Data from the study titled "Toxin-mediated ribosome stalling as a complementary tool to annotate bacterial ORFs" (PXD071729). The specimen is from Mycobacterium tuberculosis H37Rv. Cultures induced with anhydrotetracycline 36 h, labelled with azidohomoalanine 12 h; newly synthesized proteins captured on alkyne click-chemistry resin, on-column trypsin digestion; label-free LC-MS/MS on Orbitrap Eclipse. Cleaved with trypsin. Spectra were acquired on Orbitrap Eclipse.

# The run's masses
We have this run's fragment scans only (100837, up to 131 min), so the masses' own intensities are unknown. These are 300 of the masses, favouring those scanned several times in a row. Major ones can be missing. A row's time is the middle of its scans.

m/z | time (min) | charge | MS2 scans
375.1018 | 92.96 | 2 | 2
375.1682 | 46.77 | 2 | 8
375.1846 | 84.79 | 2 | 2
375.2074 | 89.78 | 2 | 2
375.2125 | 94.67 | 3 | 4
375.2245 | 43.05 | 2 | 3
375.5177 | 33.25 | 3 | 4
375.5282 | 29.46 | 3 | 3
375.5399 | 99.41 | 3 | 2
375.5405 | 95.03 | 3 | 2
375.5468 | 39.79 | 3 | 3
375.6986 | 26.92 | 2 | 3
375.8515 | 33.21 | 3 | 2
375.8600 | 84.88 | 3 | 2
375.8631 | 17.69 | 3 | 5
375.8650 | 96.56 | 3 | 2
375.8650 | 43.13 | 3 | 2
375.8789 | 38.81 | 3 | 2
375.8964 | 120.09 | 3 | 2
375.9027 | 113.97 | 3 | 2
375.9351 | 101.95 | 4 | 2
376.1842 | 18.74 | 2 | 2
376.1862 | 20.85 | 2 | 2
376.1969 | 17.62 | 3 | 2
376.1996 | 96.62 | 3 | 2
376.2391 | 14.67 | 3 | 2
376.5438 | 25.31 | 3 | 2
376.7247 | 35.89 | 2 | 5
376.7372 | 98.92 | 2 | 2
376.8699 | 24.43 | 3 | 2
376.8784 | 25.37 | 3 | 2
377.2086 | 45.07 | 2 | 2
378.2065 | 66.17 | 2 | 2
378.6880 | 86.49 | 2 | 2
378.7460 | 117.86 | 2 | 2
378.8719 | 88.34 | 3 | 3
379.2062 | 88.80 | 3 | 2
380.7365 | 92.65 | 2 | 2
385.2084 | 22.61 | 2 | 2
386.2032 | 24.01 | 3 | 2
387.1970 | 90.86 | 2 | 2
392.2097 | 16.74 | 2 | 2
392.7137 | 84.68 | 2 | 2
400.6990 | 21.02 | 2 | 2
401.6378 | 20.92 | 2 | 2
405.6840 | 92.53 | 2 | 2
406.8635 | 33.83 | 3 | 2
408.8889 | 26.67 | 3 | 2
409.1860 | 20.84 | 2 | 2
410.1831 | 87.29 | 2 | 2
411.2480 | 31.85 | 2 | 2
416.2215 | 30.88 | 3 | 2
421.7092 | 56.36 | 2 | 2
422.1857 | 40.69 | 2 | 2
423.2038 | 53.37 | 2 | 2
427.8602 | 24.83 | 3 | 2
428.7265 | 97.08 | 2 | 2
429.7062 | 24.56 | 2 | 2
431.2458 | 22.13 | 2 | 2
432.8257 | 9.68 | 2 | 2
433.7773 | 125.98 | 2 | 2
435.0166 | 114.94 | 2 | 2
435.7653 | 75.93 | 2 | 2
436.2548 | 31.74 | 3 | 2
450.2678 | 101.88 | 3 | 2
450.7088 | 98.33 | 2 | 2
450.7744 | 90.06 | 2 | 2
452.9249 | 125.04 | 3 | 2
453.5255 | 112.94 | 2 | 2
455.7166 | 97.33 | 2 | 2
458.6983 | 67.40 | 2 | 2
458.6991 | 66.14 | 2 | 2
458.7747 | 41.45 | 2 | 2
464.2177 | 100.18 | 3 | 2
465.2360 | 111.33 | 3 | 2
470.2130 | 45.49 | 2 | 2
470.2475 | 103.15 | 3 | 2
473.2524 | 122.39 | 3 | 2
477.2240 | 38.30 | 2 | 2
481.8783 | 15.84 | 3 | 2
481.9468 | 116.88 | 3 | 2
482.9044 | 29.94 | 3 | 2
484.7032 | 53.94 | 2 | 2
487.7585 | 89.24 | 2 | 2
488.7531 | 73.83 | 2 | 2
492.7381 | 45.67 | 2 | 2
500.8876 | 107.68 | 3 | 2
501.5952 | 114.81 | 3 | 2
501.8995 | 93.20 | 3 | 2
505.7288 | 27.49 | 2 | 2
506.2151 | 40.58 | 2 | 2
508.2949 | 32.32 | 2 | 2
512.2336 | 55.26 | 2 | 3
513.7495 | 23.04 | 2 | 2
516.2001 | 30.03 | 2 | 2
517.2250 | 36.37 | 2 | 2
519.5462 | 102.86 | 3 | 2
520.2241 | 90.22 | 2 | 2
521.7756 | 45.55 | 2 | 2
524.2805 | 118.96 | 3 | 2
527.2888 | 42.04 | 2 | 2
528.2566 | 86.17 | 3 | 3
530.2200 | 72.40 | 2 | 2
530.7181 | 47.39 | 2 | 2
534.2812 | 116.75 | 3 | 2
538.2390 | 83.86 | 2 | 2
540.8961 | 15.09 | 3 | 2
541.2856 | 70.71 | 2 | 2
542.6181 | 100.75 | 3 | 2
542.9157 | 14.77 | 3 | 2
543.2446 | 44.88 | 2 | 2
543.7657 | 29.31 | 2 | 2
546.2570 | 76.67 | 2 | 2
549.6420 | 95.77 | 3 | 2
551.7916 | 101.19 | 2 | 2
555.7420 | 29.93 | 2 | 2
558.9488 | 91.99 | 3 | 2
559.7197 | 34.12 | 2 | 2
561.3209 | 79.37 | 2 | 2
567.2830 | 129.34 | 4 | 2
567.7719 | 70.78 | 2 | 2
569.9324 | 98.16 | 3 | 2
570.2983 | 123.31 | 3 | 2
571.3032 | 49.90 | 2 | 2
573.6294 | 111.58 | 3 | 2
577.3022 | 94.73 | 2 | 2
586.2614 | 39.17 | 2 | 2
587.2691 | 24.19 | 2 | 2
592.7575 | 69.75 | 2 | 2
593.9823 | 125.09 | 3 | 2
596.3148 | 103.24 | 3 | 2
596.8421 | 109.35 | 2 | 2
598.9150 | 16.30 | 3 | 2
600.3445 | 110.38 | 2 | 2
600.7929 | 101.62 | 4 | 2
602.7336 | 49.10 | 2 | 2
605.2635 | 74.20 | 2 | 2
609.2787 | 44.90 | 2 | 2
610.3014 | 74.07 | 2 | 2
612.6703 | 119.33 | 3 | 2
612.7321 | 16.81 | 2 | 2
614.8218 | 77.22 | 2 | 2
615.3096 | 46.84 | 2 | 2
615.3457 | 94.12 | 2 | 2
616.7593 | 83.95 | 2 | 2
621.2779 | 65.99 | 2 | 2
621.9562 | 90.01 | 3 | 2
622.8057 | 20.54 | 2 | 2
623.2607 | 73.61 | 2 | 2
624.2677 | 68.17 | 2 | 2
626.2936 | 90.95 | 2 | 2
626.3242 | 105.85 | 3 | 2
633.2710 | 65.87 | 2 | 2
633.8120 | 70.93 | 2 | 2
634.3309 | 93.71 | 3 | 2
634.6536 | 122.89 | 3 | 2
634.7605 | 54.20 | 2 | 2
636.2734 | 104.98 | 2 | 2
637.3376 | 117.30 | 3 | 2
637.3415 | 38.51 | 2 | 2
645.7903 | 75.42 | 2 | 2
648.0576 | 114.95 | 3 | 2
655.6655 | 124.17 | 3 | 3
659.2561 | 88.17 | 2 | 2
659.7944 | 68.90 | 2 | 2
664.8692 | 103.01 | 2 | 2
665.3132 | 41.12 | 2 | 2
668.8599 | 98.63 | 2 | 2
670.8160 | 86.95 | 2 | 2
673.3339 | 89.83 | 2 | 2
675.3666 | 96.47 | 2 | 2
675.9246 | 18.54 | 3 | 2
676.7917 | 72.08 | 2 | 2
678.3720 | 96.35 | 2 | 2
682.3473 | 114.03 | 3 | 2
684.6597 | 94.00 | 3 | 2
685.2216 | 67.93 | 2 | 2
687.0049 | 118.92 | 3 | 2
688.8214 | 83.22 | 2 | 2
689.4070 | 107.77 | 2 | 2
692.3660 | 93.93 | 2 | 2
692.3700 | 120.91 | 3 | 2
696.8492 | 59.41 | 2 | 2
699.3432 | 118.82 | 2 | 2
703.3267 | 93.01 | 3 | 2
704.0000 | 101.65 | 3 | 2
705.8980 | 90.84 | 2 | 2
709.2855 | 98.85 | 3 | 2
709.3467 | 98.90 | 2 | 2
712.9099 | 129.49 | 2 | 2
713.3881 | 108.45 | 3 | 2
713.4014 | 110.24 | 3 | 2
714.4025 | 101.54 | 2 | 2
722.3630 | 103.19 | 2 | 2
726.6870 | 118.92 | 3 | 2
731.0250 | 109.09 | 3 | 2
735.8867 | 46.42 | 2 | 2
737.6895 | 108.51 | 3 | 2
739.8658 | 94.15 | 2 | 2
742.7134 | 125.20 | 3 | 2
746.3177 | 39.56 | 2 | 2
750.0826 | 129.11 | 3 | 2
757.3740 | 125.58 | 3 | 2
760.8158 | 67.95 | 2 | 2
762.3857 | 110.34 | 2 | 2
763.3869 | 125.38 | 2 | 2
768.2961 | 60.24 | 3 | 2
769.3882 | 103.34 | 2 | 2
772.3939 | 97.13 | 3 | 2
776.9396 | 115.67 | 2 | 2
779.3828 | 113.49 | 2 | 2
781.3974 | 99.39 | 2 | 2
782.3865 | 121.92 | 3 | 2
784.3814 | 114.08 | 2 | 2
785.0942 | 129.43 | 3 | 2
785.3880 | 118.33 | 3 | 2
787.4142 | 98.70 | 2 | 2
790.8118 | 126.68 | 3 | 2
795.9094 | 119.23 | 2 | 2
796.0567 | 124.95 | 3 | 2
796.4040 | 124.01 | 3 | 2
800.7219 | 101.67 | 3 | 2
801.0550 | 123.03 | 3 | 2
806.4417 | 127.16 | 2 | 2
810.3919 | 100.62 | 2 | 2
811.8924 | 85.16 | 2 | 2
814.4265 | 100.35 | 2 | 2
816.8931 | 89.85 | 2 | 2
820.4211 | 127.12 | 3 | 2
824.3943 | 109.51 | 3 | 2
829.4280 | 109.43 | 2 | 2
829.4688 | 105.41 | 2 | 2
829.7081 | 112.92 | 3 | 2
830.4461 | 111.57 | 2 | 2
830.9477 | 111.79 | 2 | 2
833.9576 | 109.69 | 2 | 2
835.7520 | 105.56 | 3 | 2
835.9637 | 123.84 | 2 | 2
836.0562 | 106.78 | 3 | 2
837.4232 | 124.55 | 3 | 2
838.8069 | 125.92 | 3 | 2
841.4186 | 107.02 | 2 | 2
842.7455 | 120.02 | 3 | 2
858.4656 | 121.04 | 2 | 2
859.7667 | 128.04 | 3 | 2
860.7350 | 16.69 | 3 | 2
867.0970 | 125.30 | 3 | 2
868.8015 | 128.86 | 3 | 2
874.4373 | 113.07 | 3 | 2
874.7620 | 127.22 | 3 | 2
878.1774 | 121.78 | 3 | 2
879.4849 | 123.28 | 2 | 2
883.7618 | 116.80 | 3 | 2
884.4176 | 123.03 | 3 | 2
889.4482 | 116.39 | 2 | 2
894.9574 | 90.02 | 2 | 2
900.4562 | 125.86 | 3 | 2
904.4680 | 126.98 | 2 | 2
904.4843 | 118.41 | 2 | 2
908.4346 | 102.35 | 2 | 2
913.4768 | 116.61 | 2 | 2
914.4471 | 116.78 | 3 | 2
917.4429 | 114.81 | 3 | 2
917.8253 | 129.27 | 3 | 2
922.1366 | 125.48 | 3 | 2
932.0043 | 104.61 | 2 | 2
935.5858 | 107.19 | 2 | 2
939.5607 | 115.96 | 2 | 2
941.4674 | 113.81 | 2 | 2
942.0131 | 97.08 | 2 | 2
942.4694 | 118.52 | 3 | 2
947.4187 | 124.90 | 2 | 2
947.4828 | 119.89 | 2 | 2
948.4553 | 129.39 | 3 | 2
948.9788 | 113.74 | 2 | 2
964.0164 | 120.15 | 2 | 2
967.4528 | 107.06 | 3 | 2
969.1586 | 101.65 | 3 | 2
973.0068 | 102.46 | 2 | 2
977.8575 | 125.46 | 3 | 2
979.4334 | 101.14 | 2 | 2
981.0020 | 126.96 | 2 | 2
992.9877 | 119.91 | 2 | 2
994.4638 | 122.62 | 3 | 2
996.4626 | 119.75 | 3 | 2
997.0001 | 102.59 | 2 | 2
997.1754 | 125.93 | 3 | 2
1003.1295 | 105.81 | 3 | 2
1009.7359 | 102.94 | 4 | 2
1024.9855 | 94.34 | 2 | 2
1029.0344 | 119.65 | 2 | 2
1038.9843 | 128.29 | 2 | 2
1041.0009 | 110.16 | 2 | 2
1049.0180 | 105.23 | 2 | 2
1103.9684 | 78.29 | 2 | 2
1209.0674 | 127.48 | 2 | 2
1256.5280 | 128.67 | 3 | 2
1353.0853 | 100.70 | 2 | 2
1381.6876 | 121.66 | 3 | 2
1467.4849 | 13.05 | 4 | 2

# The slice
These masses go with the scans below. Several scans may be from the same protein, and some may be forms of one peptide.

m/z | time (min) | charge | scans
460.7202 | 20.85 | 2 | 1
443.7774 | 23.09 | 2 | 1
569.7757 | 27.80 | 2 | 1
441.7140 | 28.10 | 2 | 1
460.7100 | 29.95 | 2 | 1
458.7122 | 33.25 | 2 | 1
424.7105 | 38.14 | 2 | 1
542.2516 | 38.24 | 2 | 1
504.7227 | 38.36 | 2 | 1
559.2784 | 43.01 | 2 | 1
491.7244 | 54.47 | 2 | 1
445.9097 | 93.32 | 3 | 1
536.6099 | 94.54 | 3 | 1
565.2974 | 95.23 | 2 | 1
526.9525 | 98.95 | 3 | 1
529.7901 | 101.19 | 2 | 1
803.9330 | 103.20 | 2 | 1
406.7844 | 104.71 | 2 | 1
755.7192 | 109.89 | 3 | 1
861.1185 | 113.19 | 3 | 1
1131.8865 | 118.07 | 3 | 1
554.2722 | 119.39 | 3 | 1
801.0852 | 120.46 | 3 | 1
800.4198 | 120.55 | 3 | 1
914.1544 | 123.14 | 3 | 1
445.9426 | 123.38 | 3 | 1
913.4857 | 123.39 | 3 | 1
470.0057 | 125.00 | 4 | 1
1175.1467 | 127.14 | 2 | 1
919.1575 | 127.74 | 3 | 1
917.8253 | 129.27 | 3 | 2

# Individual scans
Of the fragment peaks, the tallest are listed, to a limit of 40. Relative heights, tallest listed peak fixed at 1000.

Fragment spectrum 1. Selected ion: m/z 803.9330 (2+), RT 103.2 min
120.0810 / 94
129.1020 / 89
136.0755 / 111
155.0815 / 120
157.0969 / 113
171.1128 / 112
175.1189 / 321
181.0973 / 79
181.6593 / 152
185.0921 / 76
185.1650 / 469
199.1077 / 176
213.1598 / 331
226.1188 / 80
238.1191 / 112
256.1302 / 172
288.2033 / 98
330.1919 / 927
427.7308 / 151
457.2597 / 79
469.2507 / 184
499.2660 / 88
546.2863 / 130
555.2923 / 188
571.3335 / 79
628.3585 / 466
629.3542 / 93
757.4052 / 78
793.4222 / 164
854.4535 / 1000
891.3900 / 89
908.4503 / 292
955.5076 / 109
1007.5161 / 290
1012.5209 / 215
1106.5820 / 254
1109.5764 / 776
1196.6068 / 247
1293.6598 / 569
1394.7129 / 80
Fragment ions:
m/z 175.12: y1
m/z 288.20: y2
m/z 571.33: y4
m/z 628.36: y5
m/z 757.41: y6
m/z 854.45: y7
m/z 427.73: y7 2+
m/z 955.51: y8
m/z 1012.52: y9
m/z 1109.58: y10
m/z 555.29: y10 2+
m/z 1196.61: y11
m/z 1293.66: y12
m/z 1394.71: y13
m/z 213.16: b2
m/z 457.26: y3-NH3
m/z 469.25: y8-H2O 2+
m/z 546.29: y10-H2O 2+
m/z 185.17: a2
m/z 155.08: int(PG)
m/z 157.10: int(PS-CO)
m/z 171.11: int(TP-CO)
m/z 181.10: int(TP-H2O)
m/z 185.09: int(PS)
m/z 199.11: int(TP)
m/z 238.12: int(PGT-H2O)
m/z 256.13: int(PGT)
Proposed peptide: IVTPSPGTPEGPWLR, probability 0.99
Probable co-eluting peptide: DGQPTQGGYSEAIVVDENYVLR [z=3] - y6 793.42, y7 908.45, y8 1007.52, y9 1106.58

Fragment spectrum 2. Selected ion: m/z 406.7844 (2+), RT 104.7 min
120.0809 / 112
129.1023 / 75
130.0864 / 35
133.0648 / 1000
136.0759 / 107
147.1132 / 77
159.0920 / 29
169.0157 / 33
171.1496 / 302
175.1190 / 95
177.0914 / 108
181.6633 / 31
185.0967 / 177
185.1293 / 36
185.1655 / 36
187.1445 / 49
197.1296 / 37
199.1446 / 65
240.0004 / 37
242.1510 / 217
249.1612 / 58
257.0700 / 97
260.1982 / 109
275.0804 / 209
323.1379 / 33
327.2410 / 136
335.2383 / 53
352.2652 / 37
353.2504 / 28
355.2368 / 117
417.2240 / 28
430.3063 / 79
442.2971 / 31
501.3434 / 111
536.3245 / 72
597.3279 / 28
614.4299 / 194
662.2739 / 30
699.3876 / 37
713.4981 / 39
Fragment ions:
m/z 147.11: y1
m/z 260.20: y2
m/z 430.31: y4
m/z 501.34: y5
m/z 614.43: y6
m/z 713.50: y7
m/z 199.14: b2
m/z 129.10: y1-H2O
m/z 130.09: y1-NH3
m/z 171.15: a2
m/z 242.15: int(IAG)
m/z 355.24: int(IAGL)
Proposed peptide: VVIAGLLK, probability 0.99

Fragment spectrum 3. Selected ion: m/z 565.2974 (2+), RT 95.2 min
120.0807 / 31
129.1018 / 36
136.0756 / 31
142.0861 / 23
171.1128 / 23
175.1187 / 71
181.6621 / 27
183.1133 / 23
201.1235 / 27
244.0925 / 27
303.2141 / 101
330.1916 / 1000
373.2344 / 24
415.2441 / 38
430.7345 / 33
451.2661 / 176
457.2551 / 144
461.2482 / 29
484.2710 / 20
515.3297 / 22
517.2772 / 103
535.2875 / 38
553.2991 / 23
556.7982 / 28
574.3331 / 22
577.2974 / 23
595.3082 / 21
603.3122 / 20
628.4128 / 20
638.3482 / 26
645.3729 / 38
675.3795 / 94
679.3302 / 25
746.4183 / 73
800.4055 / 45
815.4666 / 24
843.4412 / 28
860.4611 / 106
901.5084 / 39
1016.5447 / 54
Fragment ions:
m/z 175.12: y1
m/z 603.31: y5
m/z 815.47: y7
m/z 244.09: b3
Proposed peptide: DAGALVEAIDR, probability 0.90

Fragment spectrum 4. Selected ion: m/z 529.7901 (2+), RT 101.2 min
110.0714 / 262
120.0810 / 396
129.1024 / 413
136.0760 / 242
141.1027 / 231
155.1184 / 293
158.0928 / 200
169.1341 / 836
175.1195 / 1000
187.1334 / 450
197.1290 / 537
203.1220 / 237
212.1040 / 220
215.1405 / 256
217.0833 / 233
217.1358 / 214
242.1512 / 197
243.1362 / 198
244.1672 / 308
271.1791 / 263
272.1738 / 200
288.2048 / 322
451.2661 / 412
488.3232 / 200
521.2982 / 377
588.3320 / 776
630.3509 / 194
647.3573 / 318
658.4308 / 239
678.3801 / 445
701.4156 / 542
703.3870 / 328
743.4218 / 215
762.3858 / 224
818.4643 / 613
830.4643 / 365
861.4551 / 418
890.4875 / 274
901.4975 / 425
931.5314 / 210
Fragment ions:
m/z 244.17: y2
m/z 743.42: y7
m/z 890.49: y8
m/z 129.10: y1-H2O
m/z 141.10: a2
m/z 120.08: imm(F)
Proposed peptide: APFGTMPLPK, probability 0.80; else other, probability 0.20

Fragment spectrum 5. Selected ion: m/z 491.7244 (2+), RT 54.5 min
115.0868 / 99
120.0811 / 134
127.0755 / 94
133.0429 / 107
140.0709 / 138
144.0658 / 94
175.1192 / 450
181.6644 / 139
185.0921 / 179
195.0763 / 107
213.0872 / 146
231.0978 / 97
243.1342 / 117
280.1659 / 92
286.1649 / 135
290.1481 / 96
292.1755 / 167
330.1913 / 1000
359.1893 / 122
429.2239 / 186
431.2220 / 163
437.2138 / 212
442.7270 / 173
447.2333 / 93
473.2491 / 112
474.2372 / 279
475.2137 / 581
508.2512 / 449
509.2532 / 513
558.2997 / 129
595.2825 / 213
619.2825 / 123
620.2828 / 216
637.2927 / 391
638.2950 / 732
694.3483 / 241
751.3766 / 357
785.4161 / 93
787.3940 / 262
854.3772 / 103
Fragment ions:
m/z 175.12: y1
m/z 595.28: y4
m/z 694.35: y5
m/z 854.38: y6
m/z 133.04: imm(C(cam))
Proposed peptide: GAC[Carbamidomethyl]VEQYR, probability 0.90

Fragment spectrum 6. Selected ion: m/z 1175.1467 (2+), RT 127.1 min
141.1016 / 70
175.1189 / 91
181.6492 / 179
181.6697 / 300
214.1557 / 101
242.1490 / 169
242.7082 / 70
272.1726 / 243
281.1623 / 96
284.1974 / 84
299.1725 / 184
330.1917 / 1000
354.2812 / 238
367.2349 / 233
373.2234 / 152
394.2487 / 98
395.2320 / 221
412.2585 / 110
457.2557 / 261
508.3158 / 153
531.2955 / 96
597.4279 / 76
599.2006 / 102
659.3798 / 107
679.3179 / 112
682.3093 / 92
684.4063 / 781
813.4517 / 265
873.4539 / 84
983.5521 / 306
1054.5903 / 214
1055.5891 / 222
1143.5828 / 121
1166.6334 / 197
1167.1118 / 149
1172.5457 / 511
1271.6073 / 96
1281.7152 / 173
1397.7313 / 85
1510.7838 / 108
Fragment ions:
m/z 175.12: y1
m/z 272.17: y2
m/z 373.22: y3
m/z 684.41: y6
m/z 813.45: y7
m/z 983.55: y9
m/z 1054.59: y10
m/z 1281.72: y12
m/z 1510.78: y14
m/z 242.15: b2
m/z 299.17: b3
m/z 412.26: b4
m/z 281.16: b3-H2O
m/z 394.25: b4-H2O
m/z 395.23: b4-NH3
m/z 508.32: b5-NH3
m/z 214.16: a2
m/z 1166.63: prec-NH3 2+
m/z 284.20: int(LGI)
m/z 1055.59: y10 13C
Proposed peptide: QLGILSQVNDNLAGLEPTLTPR, probability 0.99

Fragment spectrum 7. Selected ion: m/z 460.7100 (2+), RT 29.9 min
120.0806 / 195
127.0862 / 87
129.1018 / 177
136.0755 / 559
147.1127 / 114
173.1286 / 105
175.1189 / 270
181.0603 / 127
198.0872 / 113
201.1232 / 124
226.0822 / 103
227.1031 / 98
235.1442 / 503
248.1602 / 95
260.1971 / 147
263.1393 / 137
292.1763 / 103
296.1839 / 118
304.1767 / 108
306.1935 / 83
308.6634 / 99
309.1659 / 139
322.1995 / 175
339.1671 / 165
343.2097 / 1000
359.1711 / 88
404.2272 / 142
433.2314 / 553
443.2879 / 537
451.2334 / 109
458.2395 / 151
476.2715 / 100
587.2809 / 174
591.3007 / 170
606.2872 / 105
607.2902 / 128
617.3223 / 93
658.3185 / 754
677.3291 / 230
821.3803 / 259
Fragment ions:
m/z 147.11: y1
m/z 451.23: y4
m/z 677.33: y6
m/z 339.17: y6 2+
m/z 129.10: y1-H2O
m/z 226.08: b2-H2O
Proposed peptide: QDPEGW[Trp->Kynurenin]GK, probability 0.40; else other, probability 0.60

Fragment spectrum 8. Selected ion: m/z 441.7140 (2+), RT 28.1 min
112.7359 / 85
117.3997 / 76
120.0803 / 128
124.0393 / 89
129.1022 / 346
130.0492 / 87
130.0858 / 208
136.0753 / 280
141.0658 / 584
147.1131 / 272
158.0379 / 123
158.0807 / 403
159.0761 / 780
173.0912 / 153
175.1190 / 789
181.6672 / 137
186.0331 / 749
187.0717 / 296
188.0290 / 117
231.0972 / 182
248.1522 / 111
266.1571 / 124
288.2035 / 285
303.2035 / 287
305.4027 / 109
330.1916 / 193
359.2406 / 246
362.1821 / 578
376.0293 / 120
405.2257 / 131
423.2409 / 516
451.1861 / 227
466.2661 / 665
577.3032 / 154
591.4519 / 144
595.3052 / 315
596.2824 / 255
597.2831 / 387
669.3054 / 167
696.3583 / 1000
Fragment ions:
m/z 147.11: y1
m/z 303.20: y3
m/z 466.27: y4
m/z 595.31: y5
m/z 696.36: y6
m/z 187.07: b2
m/z 129.10: y1-H2O
m/z 130.09: y1-NH3
m/z 577.30: y5-H2O
m/z 159.08: a2
m/z 451.19: int(TEYG)
m/z 136.08: imm(Y)
Proposed peptide: GETEYGVK, probability 0.99

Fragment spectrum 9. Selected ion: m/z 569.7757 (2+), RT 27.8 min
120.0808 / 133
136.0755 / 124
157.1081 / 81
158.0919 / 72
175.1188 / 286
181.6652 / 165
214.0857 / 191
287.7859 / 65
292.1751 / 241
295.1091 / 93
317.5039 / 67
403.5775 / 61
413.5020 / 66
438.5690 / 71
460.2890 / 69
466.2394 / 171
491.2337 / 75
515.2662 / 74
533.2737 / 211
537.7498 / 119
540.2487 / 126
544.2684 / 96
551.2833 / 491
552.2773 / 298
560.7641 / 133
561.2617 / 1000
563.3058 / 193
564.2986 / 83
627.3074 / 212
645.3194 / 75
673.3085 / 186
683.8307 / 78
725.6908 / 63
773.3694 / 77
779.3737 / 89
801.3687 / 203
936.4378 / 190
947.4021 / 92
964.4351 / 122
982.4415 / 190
Fragment ions:
m/z 175.12: y1
m/z 466.24: y3
m/z 982.44: y8
m/z 544.27: b5
m/z 673.31: b6
m/z 801.37: b7
m/z 964.44: b8
m/z 157.11: y1-H2O
m/z 158.09: y1-NH3
m/z 947.40: b8-NH3
m/z 773.37: a7
m/z 936.44: a8
m/z 560.76: prec-H2O 2+
m/z 561.26: prec-NH3 2+
m/z 136.08: imm(Y)
Proposed peptide: RGAC[Carbamidomethyl]VEQYR, probability 0.99

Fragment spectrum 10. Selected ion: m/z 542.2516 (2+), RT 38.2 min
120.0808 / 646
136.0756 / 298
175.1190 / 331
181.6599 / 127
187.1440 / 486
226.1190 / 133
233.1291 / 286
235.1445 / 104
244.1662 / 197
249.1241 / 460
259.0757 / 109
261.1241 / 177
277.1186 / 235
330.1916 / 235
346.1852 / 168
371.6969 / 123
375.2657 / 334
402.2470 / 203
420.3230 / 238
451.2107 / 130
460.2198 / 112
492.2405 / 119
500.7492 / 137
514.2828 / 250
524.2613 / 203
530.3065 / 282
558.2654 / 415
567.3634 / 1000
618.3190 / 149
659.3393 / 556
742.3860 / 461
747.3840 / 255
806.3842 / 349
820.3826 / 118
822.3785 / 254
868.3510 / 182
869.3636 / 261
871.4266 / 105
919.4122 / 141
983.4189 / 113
Fragment ions:
m/z 120.08: imm(F)
Proposed peptide: TGDSGFVTDGK, probability 0.60; else YPYTPDGNR via the M+1 peak, probability 0.15; else other, probability 0.25

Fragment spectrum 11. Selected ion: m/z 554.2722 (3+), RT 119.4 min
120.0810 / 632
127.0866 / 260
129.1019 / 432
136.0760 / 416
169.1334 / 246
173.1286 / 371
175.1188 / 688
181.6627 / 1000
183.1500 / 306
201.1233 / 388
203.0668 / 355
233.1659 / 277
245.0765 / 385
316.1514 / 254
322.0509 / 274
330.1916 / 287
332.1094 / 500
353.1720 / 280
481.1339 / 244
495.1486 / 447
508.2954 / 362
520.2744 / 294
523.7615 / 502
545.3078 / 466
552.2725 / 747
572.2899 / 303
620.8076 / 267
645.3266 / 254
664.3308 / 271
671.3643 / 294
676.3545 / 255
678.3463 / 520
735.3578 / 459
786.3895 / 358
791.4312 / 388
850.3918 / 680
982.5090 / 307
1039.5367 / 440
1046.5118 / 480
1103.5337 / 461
Fragment ions:
m/z 175.12: y1
m/z 572.29: y4
m/z 735.36: y5
m/z 850.39: y6
m/z 1046.51: y8
m/z 523.76: y8 2+
m/z 1103.53: y9
m/z 552.27: y9 2+
m/z 201.12: b2
m/z 316.15: b3
m/z 671.36: y5-CH4SO
m/z 786.39: y6-CH4SO
m/z 982.51: y8-CH4SO
m/z 1039.54: y9-CH4SO
m/z 520.27: y9-CH4SO 2+
m/z 664.33: y11-H2O 2+
m/z 173.13: a2
m/z 332.11: int(SDE)
m/z 136.08: imm(Y)
Proposed peptide: LSDELGPVDYLM[Oxidation]HR, probability 0.99

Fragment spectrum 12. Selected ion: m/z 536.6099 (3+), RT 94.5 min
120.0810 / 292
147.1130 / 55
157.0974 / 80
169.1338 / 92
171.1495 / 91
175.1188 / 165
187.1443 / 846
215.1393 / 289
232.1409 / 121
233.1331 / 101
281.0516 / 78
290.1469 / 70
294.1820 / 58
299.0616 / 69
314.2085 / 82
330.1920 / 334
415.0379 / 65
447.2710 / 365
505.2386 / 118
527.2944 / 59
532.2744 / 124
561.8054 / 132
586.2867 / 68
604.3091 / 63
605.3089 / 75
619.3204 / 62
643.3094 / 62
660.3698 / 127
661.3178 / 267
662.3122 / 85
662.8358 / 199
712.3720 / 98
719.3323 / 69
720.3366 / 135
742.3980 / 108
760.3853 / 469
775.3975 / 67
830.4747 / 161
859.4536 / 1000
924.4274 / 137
Fragment ions:
m/z 175.12: y1
m/z 527.29: y5
m/z 447.27: y8 2+
m/z 561.81: y11 2+
m/z 619.32: y12 2+
m/z 662.84: y13 2+
m/z 712.37: y14 2+
m/z 157.10: a2
Proposed peptide: SPVSDGGDPLRPASPR, probability 0.90
Probable co-eluting peptide: TIVVELEDR [z=2] - b2 215.14, y2 290.15, b3 314.21, y4 532.27, y5 661.32, y6 760.39, y7 859.45

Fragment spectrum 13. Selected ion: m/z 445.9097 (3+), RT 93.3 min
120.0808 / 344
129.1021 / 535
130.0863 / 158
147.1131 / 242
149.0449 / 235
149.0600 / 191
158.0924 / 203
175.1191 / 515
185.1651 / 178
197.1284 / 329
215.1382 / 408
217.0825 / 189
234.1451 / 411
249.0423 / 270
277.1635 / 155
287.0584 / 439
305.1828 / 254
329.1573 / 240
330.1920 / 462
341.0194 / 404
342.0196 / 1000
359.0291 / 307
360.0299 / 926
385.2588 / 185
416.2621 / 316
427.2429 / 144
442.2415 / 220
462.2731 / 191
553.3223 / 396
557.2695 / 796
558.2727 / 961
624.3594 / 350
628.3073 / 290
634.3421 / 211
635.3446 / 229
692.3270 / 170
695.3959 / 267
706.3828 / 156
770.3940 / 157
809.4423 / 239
Fragment ions:
m/z 175.12: y1
m/z 416.26: y3
m/z 553.32: y4
m/z 277.16: y4 2+
m/z 624.36: y5
m/z 695.40: y6
m/z 809.44: y7
m/z 158.09: y1-NH3
m/z 215.14: a2
Proposed peptide: EIVNANAAHLQR, probability 0.99
Probable co-eluting peptide: RDGIDAASEIASK [z=3] - y1 147.11, y2 234.15, y3 305.18, b3 329.16, b4 442.24, b5 557.27, b6 628.31, y6 634.34

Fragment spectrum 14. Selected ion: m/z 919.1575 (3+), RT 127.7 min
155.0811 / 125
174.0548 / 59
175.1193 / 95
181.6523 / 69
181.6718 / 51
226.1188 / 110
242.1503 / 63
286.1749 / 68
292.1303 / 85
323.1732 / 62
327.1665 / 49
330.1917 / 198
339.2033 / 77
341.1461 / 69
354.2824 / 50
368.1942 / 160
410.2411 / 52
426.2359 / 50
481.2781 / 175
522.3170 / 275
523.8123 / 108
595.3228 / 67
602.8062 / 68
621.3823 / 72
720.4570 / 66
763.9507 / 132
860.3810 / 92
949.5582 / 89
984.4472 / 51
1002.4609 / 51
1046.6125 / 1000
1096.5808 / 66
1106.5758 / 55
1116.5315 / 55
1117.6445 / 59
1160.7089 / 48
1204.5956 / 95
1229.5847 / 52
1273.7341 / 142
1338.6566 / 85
Fragment ions:
m/z 175.12: y1
m/z 522.32: y4
m/z 621.38: y5
m/z 720.46: y6
m/z 949.56: y9
m/z 1046.61: y10
m/z 523.81: y10 2+
m/z 1273.73: y12
m/z 763.95: y15 2+
m/z 1117.64: y22 2+
m/z 292.13: b2
m/z 860.38: b7
m/z 1002.46: b9
m/z 1229.58: b11
m/z 984.45: b9-H2O
m/z 155.08: int(PG)
m/z 226.12: int(PQ)
m/z 242.15: int(QI)
m/z 327.17: int(PGTA)
m/z 339.20: int(PQI)
m/z 341.15: int(DPQ)
m/z 368.19: int(NPGV)
m/z 410.24: int(PQIA)
m/z 426.24: int(PGTAV)
m/z 481.28: int(PQIAA)
Proposed peptide: TW[Trp->Kynurenin]DDPQIAALNPGVNLPGTAVVPLHR, probability 0.40; else other, probability 0.60

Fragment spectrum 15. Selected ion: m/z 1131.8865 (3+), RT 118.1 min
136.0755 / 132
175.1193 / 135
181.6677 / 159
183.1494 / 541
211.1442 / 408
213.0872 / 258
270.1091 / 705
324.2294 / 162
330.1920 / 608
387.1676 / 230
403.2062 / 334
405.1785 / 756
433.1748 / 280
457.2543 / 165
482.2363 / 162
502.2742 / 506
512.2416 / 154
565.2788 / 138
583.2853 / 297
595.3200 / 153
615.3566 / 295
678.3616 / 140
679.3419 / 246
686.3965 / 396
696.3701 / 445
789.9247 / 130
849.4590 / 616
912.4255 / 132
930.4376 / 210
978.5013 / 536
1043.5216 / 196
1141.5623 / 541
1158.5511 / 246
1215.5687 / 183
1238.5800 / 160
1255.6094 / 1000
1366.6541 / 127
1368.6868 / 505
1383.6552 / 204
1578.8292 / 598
Fragment ions:
m/z 175.12: y1
m/z 403.21: y3
m/z 502.27: y4
m/z 615.36: y5
m/z 686.40: y6
m/z 849.46: y7
m/z 978.50: y8
m/z 1141.56: y9
m/z 1255.61: y10
m/z 1368.69: y11
m/z 1578.83: y13
m/z 789.92: y13 2+
m/z 583.29: b6
m/z 696.37: b7
m/z 930.44: b9
m/z 1043.52: b10
m/z 1158.55: b11
m/z 1215.57: b12
m/z 1383.66: b14
m/z 1238.58: y10-NH3
m/z 565.28: b6-H2O
m/z 678.36: b7-H2O
m/z 679.34: b7-NH3
m/z 912.43: b9-H2O
m/z 183.15: int(PI-CO)
m/z 211.14: int(PI)
m/z 213.09: int(PD)
m/z 270.11: int(DGP)
m/z 324.23: int(PII)
m/z 433.17: int(M[Oxidation]IDG)
m/z 482.24: int(PANQA)
m/z 595.32: int(PANQAI)
m/z 136.08: imm(Y)
Proposed peptide: TPANQAISM[Oxidation]IDGPAPDGYPIINYEYAIVNNR, probability 0.99

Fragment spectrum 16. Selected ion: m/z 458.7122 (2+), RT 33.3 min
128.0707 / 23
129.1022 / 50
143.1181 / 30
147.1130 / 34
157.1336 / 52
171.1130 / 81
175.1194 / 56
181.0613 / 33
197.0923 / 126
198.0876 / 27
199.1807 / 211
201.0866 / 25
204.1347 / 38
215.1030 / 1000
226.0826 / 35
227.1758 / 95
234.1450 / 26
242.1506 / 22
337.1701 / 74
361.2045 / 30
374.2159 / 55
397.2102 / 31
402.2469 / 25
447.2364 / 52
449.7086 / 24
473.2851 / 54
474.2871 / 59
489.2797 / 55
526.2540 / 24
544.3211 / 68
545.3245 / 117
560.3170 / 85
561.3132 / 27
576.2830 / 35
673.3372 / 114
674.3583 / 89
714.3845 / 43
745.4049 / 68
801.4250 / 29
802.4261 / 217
Fragment ions:
m/z 147.11: y1
m/z 204.13: y2
m/z 447.24: y4
m/z 576.28: y5
m/z 673.34: y6
m/z 337.17: y6 2+
m/z 129.10: y1-H2O
m/z 226.08: b2-H2O
m/z 449.71: prec-H2O 2+
Proposed peptide: QDPEGWGK, probability 0.90
Probable co-eluting peptide: LGAEAVAQR [z=2] - b2 171.11, y1 175.12, b3 242.15, y3 374.22, y4 473.29, y5 544.32, y8 801.43

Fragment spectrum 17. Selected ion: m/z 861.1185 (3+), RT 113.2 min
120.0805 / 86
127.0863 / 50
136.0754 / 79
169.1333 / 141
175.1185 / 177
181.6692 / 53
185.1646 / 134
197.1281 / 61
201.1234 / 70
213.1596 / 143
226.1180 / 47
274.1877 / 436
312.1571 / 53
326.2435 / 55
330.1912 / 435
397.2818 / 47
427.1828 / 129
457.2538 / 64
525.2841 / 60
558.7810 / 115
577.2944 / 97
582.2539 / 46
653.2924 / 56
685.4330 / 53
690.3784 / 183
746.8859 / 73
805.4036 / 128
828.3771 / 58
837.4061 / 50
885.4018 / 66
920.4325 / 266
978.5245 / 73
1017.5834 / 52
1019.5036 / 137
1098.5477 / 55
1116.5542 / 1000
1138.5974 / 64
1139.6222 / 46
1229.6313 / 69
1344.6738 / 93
Fragment ions:
m/z 175.12: y1
m/z 274.19: y2
m/z 577.29: y5
m/z 690.38: y6
m/z 805.40: y7
m/z 920.43: y8
m/z 1019.50: y9
m/z 1116.55: y10
m/z 558.78: y10 2+
m/z 1229.63: y11
m/z 1344.67: y12
m/z 213.16: b2
m/z 326.24: b3
m/z 397.28: b4
m/z 1098.55: y10-H2O
m/z 978.52: b11-H2O
m/z 185.16: a2
m/z 169.13: int(PV-CO)
m/z 197.13: int(PV)
m/z 201.12: int(IS)
m/z 226.12: int(AGP)
m/z 312.16: int(PVD)
m/z 427.18: int(PVDD)
Proposed peptide: LVLAAGPDGTTAAVDIPVDDISTDVR, probability 0.99

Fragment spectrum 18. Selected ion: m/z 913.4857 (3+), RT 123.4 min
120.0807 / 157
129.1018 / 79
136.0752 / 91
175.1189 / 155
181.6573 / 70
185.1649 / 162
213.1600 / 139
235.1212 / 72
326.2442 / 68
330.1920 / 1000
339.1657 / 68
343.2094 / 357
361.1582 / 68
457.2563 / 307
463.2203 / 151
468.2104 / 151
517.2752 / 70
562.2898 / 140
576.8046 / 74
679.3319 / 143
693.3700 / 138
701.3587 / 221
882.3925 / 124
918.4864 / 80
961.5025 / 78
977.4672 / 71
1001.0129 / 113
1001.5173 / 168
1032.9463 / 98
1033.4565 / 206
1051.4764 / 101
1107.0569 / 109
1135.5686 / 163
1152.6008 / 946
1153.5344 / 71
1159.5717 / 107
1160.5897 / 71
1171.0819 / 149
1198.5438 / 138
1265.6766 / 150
Fragment ions:
m/z 175.12: y1
m/z 961.50: y8
m/z 693.37: y12 2+
m/z 1001.01: y19 2+
m/z 1107.06: y21 2+
m/z 1135.57: y22 2+
m/z 1171.08: y23 2+
m/z 213.16: b2
m/z 326.24: b3
m/z 185.16: a2
m/z 1001.52: y19 2+ 13C
Proposed peptide: LVLAAGPDGTTAAVDIPVDDISTDVRR via the M+1 peak, probability 0.90

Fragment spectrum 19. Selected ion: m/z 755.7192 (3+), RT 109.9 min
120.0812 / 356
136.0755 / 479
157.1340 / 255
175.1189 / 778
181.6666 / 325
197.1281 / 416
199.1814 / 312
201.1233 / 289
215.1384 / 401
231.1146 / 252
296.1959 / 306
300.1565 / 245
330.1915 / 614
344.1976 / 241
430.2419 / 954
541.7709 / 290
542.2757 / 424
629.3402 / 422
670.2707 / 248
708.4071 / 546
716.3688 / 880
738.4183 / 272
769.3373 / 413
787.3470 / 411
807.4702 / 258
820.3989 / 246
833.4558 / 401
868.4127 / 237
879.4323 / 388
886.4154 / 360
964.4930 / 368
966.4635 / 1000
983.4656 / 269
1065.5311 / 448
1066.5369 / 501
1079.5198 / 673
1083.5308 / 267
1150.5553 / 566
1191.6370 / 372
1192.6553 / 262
Fragment ions:
m/z 175.12: y1
m/z 430.24: y4
m/z 629.34: y6
m/z 716.37: y7
m/z 879.43: y8
m/z 966.46: y9
m/z 1065.53: y10
m/z 787.35: b8
m/z 886.42: b9
m/z 670.27: b7-H2O
m/z 769.34: b8-H2O
m/z 868.41: b9-H2O
m/z 197.13: int(IT-H2O)
m/z 201.12: int(TV)
m/z 215.14: int(IT)
m/z 136.08: imm(Y)
m/z 1066.54: y10 13C
Proposed peptide: VGDDEATVVITVVSYSAQPSAR via the M+1 peak, probability 0.90

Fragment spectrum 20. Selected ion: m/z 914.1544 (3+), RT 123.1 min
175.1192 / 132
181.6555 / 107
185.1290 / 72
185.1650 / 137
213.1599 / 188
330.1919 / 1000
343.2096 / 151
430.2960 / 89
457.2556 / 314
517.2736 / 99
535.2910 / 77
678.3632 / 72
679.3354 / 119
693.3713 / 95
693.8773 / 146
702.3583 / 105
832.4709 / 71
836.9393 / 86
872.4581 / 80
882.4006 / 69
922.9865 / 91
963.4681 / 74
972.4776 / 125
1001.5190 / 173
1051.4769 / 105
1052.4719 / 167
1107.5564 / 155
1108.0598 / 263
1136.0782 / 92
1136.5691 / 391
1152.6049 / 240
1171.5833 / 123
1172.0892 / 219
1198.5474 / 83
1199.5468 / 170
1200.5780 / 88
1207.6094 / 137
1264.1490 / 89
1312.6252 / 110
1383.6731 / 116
Fragment ions:
m/z 175.12: y1
m/z 430.30: y3
m/z 693.37: y12 2+
m/z 213.16: b2
m/z 185.17: a2
m/z 693.88: y12 2+ 13C
Proposed peptide: LVLAAGPDGTTAAVDIPVDDISTDVRR via the M+3 peak, probability 0.60; else other, probability 0.40

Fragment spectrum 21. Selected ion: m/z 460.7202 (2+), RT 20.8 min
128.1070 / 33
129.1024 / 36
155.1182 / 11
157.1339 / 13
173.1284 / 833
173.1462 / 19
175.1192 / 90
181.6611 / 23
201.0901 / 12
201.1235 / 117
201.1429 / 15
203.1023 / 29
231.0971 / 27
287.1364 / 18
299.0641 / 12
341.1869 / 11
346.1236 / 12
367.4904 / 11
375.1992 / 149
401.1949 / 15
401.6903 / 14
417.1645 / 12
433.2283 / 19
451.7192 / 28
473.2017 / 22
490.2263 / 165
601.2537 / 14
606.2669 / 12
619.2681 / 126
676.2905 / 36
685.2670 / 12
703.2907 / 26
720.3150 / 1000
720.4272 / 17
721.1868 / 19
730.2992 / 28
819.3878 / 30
Fragment ions:
m/z 175.12: y1
m/z 375.20: y3
m/z 490.23: y4
m/z 619.27: y5
m/z 720.32: y6
m/z 819.39: y7
m/z 201.12: b2
m/z 287.14: y2-NH3
m/z 473.20: y4-NH3
m/z 601.25: y5-H2O
m/z 703.29: y6-NH3
m/z 401.19: y7-H2O 2+
m/z 173.13: a2
m/z 451.72: prec-H2O 2+
m/z 203.10: int(TE-CO)
m/z 231.10: int(TE)
m/z 346.12: int(TED)
m/z 417.16: int(TEDA)
Proposed peptide: TVTEDAER, probability 0.99

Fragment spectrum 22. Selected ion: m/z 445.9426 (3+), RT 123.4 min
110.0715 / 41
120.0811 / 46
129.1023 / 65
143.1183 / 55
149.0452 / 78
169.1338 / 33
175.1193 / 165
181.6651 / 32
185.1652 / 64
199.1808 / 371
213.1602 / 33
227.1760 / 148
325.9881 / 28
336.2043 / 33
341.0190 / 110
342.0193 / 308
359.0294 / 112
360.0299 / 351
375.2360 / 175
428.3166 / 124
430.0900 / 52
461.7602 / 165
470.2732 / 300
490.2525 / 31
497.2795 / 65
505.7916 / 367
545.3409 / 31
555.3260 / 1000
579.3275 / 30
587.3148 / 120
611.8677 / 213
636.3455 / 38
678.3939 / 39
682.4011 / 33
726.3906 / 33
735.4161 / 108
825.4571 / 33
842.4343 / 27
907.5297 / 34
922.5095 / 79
Fragment ions:
m/z 175.12: y1
m/z 375.24: y3
m/z 587.31: y5
m/z 470.27: y8 2+
m/z 505.79: y9 2+
m/z 555.33: y10 2+
m/z 611.87: y11 2+
m/z 227.18: b2
m/z 726.39: y6-NH3
m/z 825.46: y7-NH3
m/z 922.51: y8-NH3
m/z 461.76: y8-NH3 2+
m/z 497.28: y9-NH3 2+
m/z 199.18: a2
m/z 185.17: int(LV-CO)
m/z 213.16: int(LV)
Proposed peptide: LLVAPVRPDSLR, probability 0.99

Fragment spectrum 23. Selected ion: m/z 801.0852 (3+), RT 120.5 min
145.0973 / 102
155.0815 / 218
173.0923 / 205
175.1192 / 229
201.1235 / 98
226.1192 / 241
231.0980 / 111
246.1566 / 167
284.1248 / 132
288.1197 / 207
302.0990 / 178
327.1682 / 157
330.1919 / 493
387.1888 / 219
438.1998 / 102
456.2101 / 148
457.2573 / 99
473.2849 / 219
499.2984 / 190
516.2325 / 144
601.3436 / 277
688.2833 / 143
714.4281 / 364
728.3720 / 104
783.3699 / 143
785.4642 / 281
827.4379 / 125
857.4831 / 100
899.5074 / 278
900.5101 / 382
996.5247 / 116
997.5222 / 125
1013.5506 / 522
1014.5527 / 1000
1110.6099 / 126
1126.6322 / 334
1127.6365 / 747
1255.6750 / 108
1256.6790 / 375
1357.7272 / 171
Fragment ions:
m/z 175.12: y1
m/z 499.30: y4
m/z 728.37: y6
m/z 827.44: y7
m/z 1013.55: y9
m/z 1126.63: y10
m/z 1255.68: y11
m/z 996.52: y9-NH3
m/z 997.52: y19-NH3 2+
m/z 1014.55: y9 13C
m/z 1127.64: y10 13C
m/z 1256.68: y11 13C
Proposed peptide: SATEQLAVSLGSELSVVNDPNLR via the M+2 peak, probability 0.85; else SATEQ[Deamidated]LAVSLGSELSVVNDPNLR via the M+1 peak, probability 0.05

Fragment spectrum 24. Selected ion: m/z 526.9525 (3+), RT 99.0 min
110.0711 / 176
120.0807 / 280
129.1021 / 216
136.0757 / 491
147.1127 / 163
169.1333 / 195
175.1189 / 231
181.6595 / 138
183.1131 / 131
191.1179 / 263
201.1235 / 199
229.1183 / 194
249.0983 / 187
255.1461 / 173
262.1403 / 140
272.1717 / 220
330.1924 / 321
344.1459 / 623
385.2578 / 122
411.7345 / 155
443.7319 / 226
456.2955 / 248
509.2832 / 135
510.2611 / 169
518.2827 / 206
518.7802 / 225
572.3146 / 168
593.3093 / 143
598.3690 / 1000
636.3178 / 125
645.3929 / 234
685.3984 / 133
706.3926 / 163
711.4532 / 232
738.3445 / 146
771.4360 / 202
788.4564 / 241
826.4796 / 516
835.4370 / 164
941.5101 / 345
Fragment ions:
m/z 147.11: y1
m/z 645.39: y7
m/z 738.34: b6
m/z 129.10: y1-H2O
m/z 201.12: y4-NH3 2+
m/z 110.07: imm(H)
Proposed peptide: QAHQIC[Carbamidomethyl]PVGAVVATK, probability 0.60; else other, probability 0.40
Probable co-eluting peptide: LDDLAAALPR [z=2] - y1 175.12, b2 229.12, y2 272.17, b3 344.15, y3 385.26, y4 456.30, y6 598.37, y7 711.45, y8 826.48, y9 941.51

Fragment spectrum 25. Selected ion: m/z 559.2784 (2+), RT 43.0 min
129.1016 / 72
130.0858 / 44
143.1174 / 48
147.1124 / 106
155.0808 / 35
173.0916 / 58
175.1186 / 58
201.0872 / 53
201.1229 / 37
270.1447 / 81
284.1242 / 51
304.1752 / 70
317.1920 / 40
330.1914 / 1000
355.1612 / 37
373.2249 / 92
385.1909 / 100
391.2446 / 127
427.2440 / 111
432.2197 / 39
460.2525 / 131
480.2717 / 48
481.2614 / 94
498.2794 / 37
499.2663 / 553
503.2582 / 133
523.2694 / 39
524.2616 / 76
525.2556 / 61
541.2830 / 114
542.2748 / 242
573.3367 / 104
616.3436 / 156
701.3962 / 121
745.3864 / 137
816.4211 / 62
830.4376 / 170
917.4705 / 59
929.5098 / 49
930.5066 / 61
Fragment ions:
m/z 175.12: y1
m/z 317.19: y3
m/z 432.22: y4
m/z 503.26: y5
m/z 616.34: y6
m/z 745.39: y7
m/z 816.42: y8
m/z 917.47: y9
m/z 201.09: b2
m/z 284.12: b3-H2O
m/z 355.16: b4-H2O
m/z 173.09: a2
Proposed peptide: EATAELADAAR, probability 0.99
Probable co-eluting peptide: STVEQLSPTR [z=2] - y4 460.25, y5 573.34, y6 701.40, y7 830.44, y8 929.51

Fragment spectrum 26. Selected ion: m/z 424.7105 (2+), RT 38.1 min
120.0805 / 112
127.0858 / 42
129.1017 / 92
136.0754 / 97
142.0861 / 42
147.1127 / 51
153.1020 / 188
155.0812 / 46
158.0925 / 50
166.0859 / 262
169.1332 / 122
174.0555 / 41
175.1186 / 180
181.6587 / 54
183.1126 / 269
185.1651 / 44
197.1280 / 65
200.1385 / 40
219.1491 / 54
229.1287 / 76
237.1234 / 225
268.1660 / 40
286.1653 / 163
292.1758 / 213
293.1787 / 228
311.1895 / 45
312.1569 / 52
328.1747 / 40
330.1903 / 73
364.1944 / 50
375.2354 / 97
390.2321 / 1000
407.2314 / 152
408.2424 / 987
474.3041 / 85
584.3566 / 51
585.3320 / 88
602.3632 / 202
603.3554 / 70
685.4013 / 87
Fragment ions: no assignments
Proposed peptide: no confident match

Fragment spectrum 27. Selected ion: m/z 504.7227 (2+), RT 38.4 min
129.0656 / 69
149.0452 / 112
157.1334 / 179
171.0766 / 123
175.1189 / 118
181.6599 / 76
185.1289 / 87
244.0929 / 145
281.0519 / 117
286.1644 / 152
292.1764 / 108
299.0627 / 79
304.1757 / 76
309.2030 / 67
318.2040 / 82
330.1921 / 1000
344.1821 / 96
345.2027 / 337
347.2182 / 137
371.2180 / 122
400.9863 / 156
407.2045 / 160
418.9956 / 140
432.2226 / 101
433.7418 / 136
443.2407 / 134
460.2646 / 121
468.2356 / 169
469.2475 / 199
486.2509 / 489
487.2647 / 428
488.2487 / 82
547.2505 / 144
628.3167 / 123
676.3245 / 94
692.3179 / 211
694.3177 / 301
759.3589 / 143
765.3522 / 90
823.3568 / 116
Fragment ions:
m/z 175.12: y1
m/z 432.22: y4
m/z 547.25: y5
m/z 694.32: y6
m/z 765.35: y7
m/z 129.07: b2
m/z 244.09: b3
Proposed peptide: GADAFDDAAR, probability 0.90

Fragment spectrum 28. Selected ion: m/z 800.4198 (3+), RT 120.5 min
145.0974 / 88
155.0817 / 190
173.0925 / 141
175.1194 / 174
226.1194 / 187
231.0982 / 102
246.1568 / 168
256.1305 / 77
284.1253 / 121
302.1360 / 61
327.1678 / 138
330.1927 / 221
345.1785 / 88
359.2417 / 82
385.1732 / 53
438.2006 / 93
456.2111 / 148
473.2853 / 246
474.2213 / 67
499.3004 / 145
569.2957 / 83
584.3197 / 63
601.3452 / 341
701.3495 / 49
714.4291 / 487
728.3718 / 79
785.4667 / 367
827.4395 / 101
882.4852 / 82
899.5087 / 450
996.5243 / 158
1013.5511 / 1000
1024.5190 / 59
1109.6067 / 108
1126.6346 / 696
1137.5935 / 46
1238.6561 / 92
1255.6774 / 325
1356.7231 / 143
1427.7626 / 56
Fragment ions:
m/z 175.12: y1
m/z 499.30: y4
m/z 728.37: y6
m/z 827.44: y7
m/z 1013.55: y9
m/z 1126.63: y10
m/z 1255.68: y11
m/z 701.35: b7
m/z 996.52: y9-NH3
m/z 1109.61: y10-NH3
m/z 284.13: int(ATE-H2O)
m/z 302.14: int(ATE)
m/z 345.18: int(SLGS)
Proposed peptide: SATEQLAVSLGSELSVVNDPNLR, probability 0.90

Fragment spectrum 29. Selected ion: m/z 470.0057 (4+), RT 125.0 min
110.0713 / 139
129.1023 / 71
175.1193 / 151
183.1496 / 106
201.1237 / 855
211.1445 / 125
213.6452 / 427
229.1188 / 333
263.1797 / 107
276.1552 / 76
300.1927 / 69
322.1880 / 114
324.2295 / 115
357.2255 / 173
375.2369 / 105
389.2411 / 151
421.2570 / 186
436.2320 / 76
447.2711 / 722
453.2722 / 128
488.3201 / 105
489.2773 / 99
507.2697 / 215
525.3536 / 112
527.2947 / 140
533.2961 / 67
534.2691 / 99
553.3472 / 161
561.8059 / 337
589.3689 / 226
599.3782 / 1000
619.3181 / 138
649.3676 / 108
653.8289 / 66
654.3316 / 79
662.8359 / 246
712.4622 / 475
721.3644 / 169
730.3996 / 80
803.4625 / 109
Against scan 12, the neutral mass is about 269.19 Da heavier. The peaks in common include scan 12's y1, y5, y8 2+, y11 2+, y12 2+ and y13 2+.
Fragment ions:
m/z 175.12: y1
m/z 527.29: y5
m/z 447.27: y8 2+
m/z 533.30: y10 2+
m/z 561.81: y11 2+
m/z 619.32: y12 2+
m/z 662.84: y13 2+
m/z 357.23: b3
m/z 553.35: b5
m/z 653.83: y13-H2O 2+
m/z 525.35: a5
m/z 654.33: y13-H2O 2+ 13C
Proposed peptide: LRSPVSDGGDPLRPASPR, probability 0.90

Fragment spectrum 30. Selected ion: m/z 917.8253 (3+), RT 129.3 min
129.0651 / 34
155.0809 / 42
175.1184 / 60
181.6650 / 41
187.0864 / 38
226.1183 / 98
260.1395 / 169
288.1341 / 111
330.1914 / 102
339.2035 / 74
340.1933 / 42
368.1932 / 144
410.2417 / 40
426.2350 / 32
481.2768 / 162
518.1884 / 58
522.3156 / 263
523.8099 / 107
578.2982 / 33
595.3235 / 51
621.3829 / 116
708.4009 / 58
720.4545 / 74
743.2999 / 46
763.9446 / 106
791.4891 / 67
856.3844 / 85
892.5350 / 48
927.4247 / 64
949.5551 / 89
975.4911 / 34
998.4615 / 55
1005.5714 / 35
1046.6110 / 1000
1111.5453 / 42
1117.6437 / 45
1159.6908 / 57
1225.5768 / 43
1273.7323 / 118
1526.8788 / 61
Fragment ions:
m/z 175.12: y1
m/z 522.32: y4
m/z 621.38: y5
m/z 720.45: y6
m/z 791.49: y7
m/z 892.54: y8
m/z 949.56: y9
m/z 1046.61: y10
m/z 523.81: y10 2+
m/z 1159.69: y11
m/z 1273.73: y12
m/z 1526.88: y15
m/z 763.94: y15 2+
m/z 1117.64: y22 2+
m/z 288.13: b2
m/z 518.19: b4
m/z 743.30: b6
m/z 856.38: b7
m/z 927.42: b8
m/z 998.46: b9
m/z 1111.55: b10
m/z 1225.58: b11
m/z 260.14: a2
m/z 155.08: int(PG)
m/z 226.12: int(PQ)
m/z 339.20: int(PQI)
m/z 368.19: int(NPGV)
m/z 410.24: int(PQIA)
m/z 426.24: int(PGTAV)
m/z 481.28: int(PQIAA)
Proposed peptide: TWDDPQIAALNPGVNLPGTAVVPLHR, probability 0.99

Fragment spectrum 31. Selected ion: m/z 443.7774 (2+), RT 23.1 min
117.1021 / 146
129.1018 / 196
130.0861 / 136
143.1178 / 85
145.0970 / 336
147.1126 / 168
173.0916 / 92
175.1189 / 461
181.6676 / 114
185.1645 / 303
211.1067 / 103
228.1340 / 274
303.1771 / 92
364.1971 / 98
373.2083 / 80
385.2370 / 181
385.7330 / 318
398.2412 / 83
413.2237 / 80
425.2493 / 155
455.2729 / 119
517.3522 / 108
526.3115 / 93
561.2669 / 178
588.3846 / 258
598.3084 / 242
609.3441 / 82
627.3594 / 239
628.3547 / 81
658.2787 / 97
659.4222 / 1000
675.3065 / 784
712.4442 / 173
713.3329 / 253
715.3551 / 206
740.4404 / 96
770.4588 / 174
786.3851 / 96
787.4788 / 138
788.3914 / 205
Fragment ions:
m/z 175.12: y1
m/z 517.35: y4
m/z 588.38: y5
m/z 659.42: y6
m/z 787.48: y7
m/z 228.13: b2
m/z 712.44: b7
m/z 770.46: y7-NH3
m/z 385.24: y7-H2O 2+
m/z 385.73: y7-NH3 2+
m/z 211.11: b2-NH3
Proposed peptide: VQAATIKR, probability 0.99

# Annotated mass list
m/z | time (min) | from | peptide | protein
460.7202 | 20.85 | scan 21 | TVTEDAER | iniA
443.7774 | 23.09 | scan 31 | VQAATIKR | fadD28
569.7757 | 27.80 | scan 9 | RGAC[Carbamidomethyl]VEQYR | fadD28
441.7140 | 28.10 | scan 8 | GETEYGVK | rip1
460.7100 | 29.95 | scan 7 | QDPEGW[Trp->Kynurenin]GK (only a guess) | pstS1, if the peptide is right
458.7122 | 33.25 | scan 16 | QDPEGWGK | pstS1
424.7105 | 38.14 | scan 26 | unassigned | -
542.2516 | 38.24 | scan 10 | TGDSGFVTDGK (uncertain) | fadD28, if the peptide is right
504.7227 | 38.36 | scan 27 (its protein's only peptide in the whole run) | GADAFDDAAR | pimB (rests on one peptide)
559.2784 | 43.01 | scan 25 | EATAELADAAR | mbtF
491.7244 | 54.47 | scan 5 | GAC[Carbamidomethyl]VEQYR | fadD28
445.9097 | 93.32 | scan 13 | EIVNANAAHLQR | iniA
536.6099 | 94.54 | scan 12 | SPVSDGGDPLRPASPR | Rv2859c
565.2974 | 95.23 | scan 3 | DAGALVEAIDR | mbtF
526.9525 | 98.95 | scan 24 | QAHQIC[Carbamidomethyl]PVGAVVATK (uncertain) | iniA, if the peptide is right
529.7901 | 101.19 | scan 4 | APFGTMPLPK (uncertain) | Uncharacterized protein (O06300), if the peptide is right
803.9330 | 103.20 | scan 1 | IVTPSPGTPEGPWLR | fadD28
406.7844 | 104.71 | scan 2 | VVIAGLLK | iniA
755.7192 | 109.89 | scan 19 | VGDDEATVVITVVSYSAQPSAR via the M+1 peak | iniA
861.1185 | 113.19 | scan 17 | LVLAAGPDGTTAAVDIPVDDISTDVR | iniA
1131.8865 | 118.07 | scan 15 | TPANQAISM[Oxidation]IDGPAPDGYPIINYEYAIVNNR | pstS1
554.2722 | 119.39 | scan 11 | LSDELGPVDYLM[Oxidation]HR | Rv2484c
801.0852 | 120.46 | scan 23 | SATEQLAVSLGSELSVVNDPNLR via the M+2 peak | iniA
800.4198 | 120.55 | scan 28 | SATEQLAVSLGSELSVVNDPNLR | iniA
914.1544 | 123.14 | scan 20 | LVLAAGPDGTTAAVDIPVDDISTDVRR via the M+3 peak (uncertain) | iniA, if the peptide is right
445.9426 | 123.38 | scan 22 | LLVAPVRPDSLR | Uncharacterized protein (O06300)
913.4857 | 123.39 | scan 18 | LVLAAGPDGTTAAVDIPVDDISTDVRR via the M+1 peak | iniA
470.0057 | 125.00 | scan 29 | LRSPVSDGGDPLRPASPR | Rv2859c
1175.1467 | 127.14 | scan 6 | QLGILSQVNDNLAGLEPTLTPR | iniA
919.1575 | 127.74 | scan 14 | TW[Trp->Kynurenin]DDPQIAALNPGVNLPGTAVVPLHR (only a guess) | pstS1, if the peptide is right
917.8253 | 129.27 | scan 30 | TWDDPQIAALNPGVNLPGTAVVPLHR | pstS1

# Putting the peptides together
- Scans 1, 5, 9 and 31: 4 peptides of Long-chain-fatty-acid--AMP ligase FadD28 (fadD28, P9WQ59). These scans cover residues 303-310, 429-443 and 563-571 of its 580 residues. Scan 10 may belong here too.
- Scans 2, 6, 13, 17, 18, 19, 21, 23 and 28: 8 peptides of Isoniazid-induced protein IniA (iniA, P9WJ99). These scans cover residues 73-80, 98-146, 243-254, 315-337, 386-393 and 613-634 of its 640 residues. Scans 20 and 24 may belong here too.
- Scans 3 and 25: 2 peptides of Peptide synthetase MbtF (Peptide synthase) (mbtF, O05819). These scans cover residues 245-255 and 682-692 of its 1461 residues.
- Scans 12 and 29: 2 peptides of Putative glutamine amidotransferase Rv2859c (Rv2859c, O33341). These scans cover residues 21-38 of its 308 residues.
- Scans 15, 16 and 30: 3 peptides of Phosphate-binding protein PstS 1 (pstS1, P9WGU1). These scans cover residues 160-185, 202-209 and 292-322 of its 374 residues. Scans 7 and 14 may belong here too.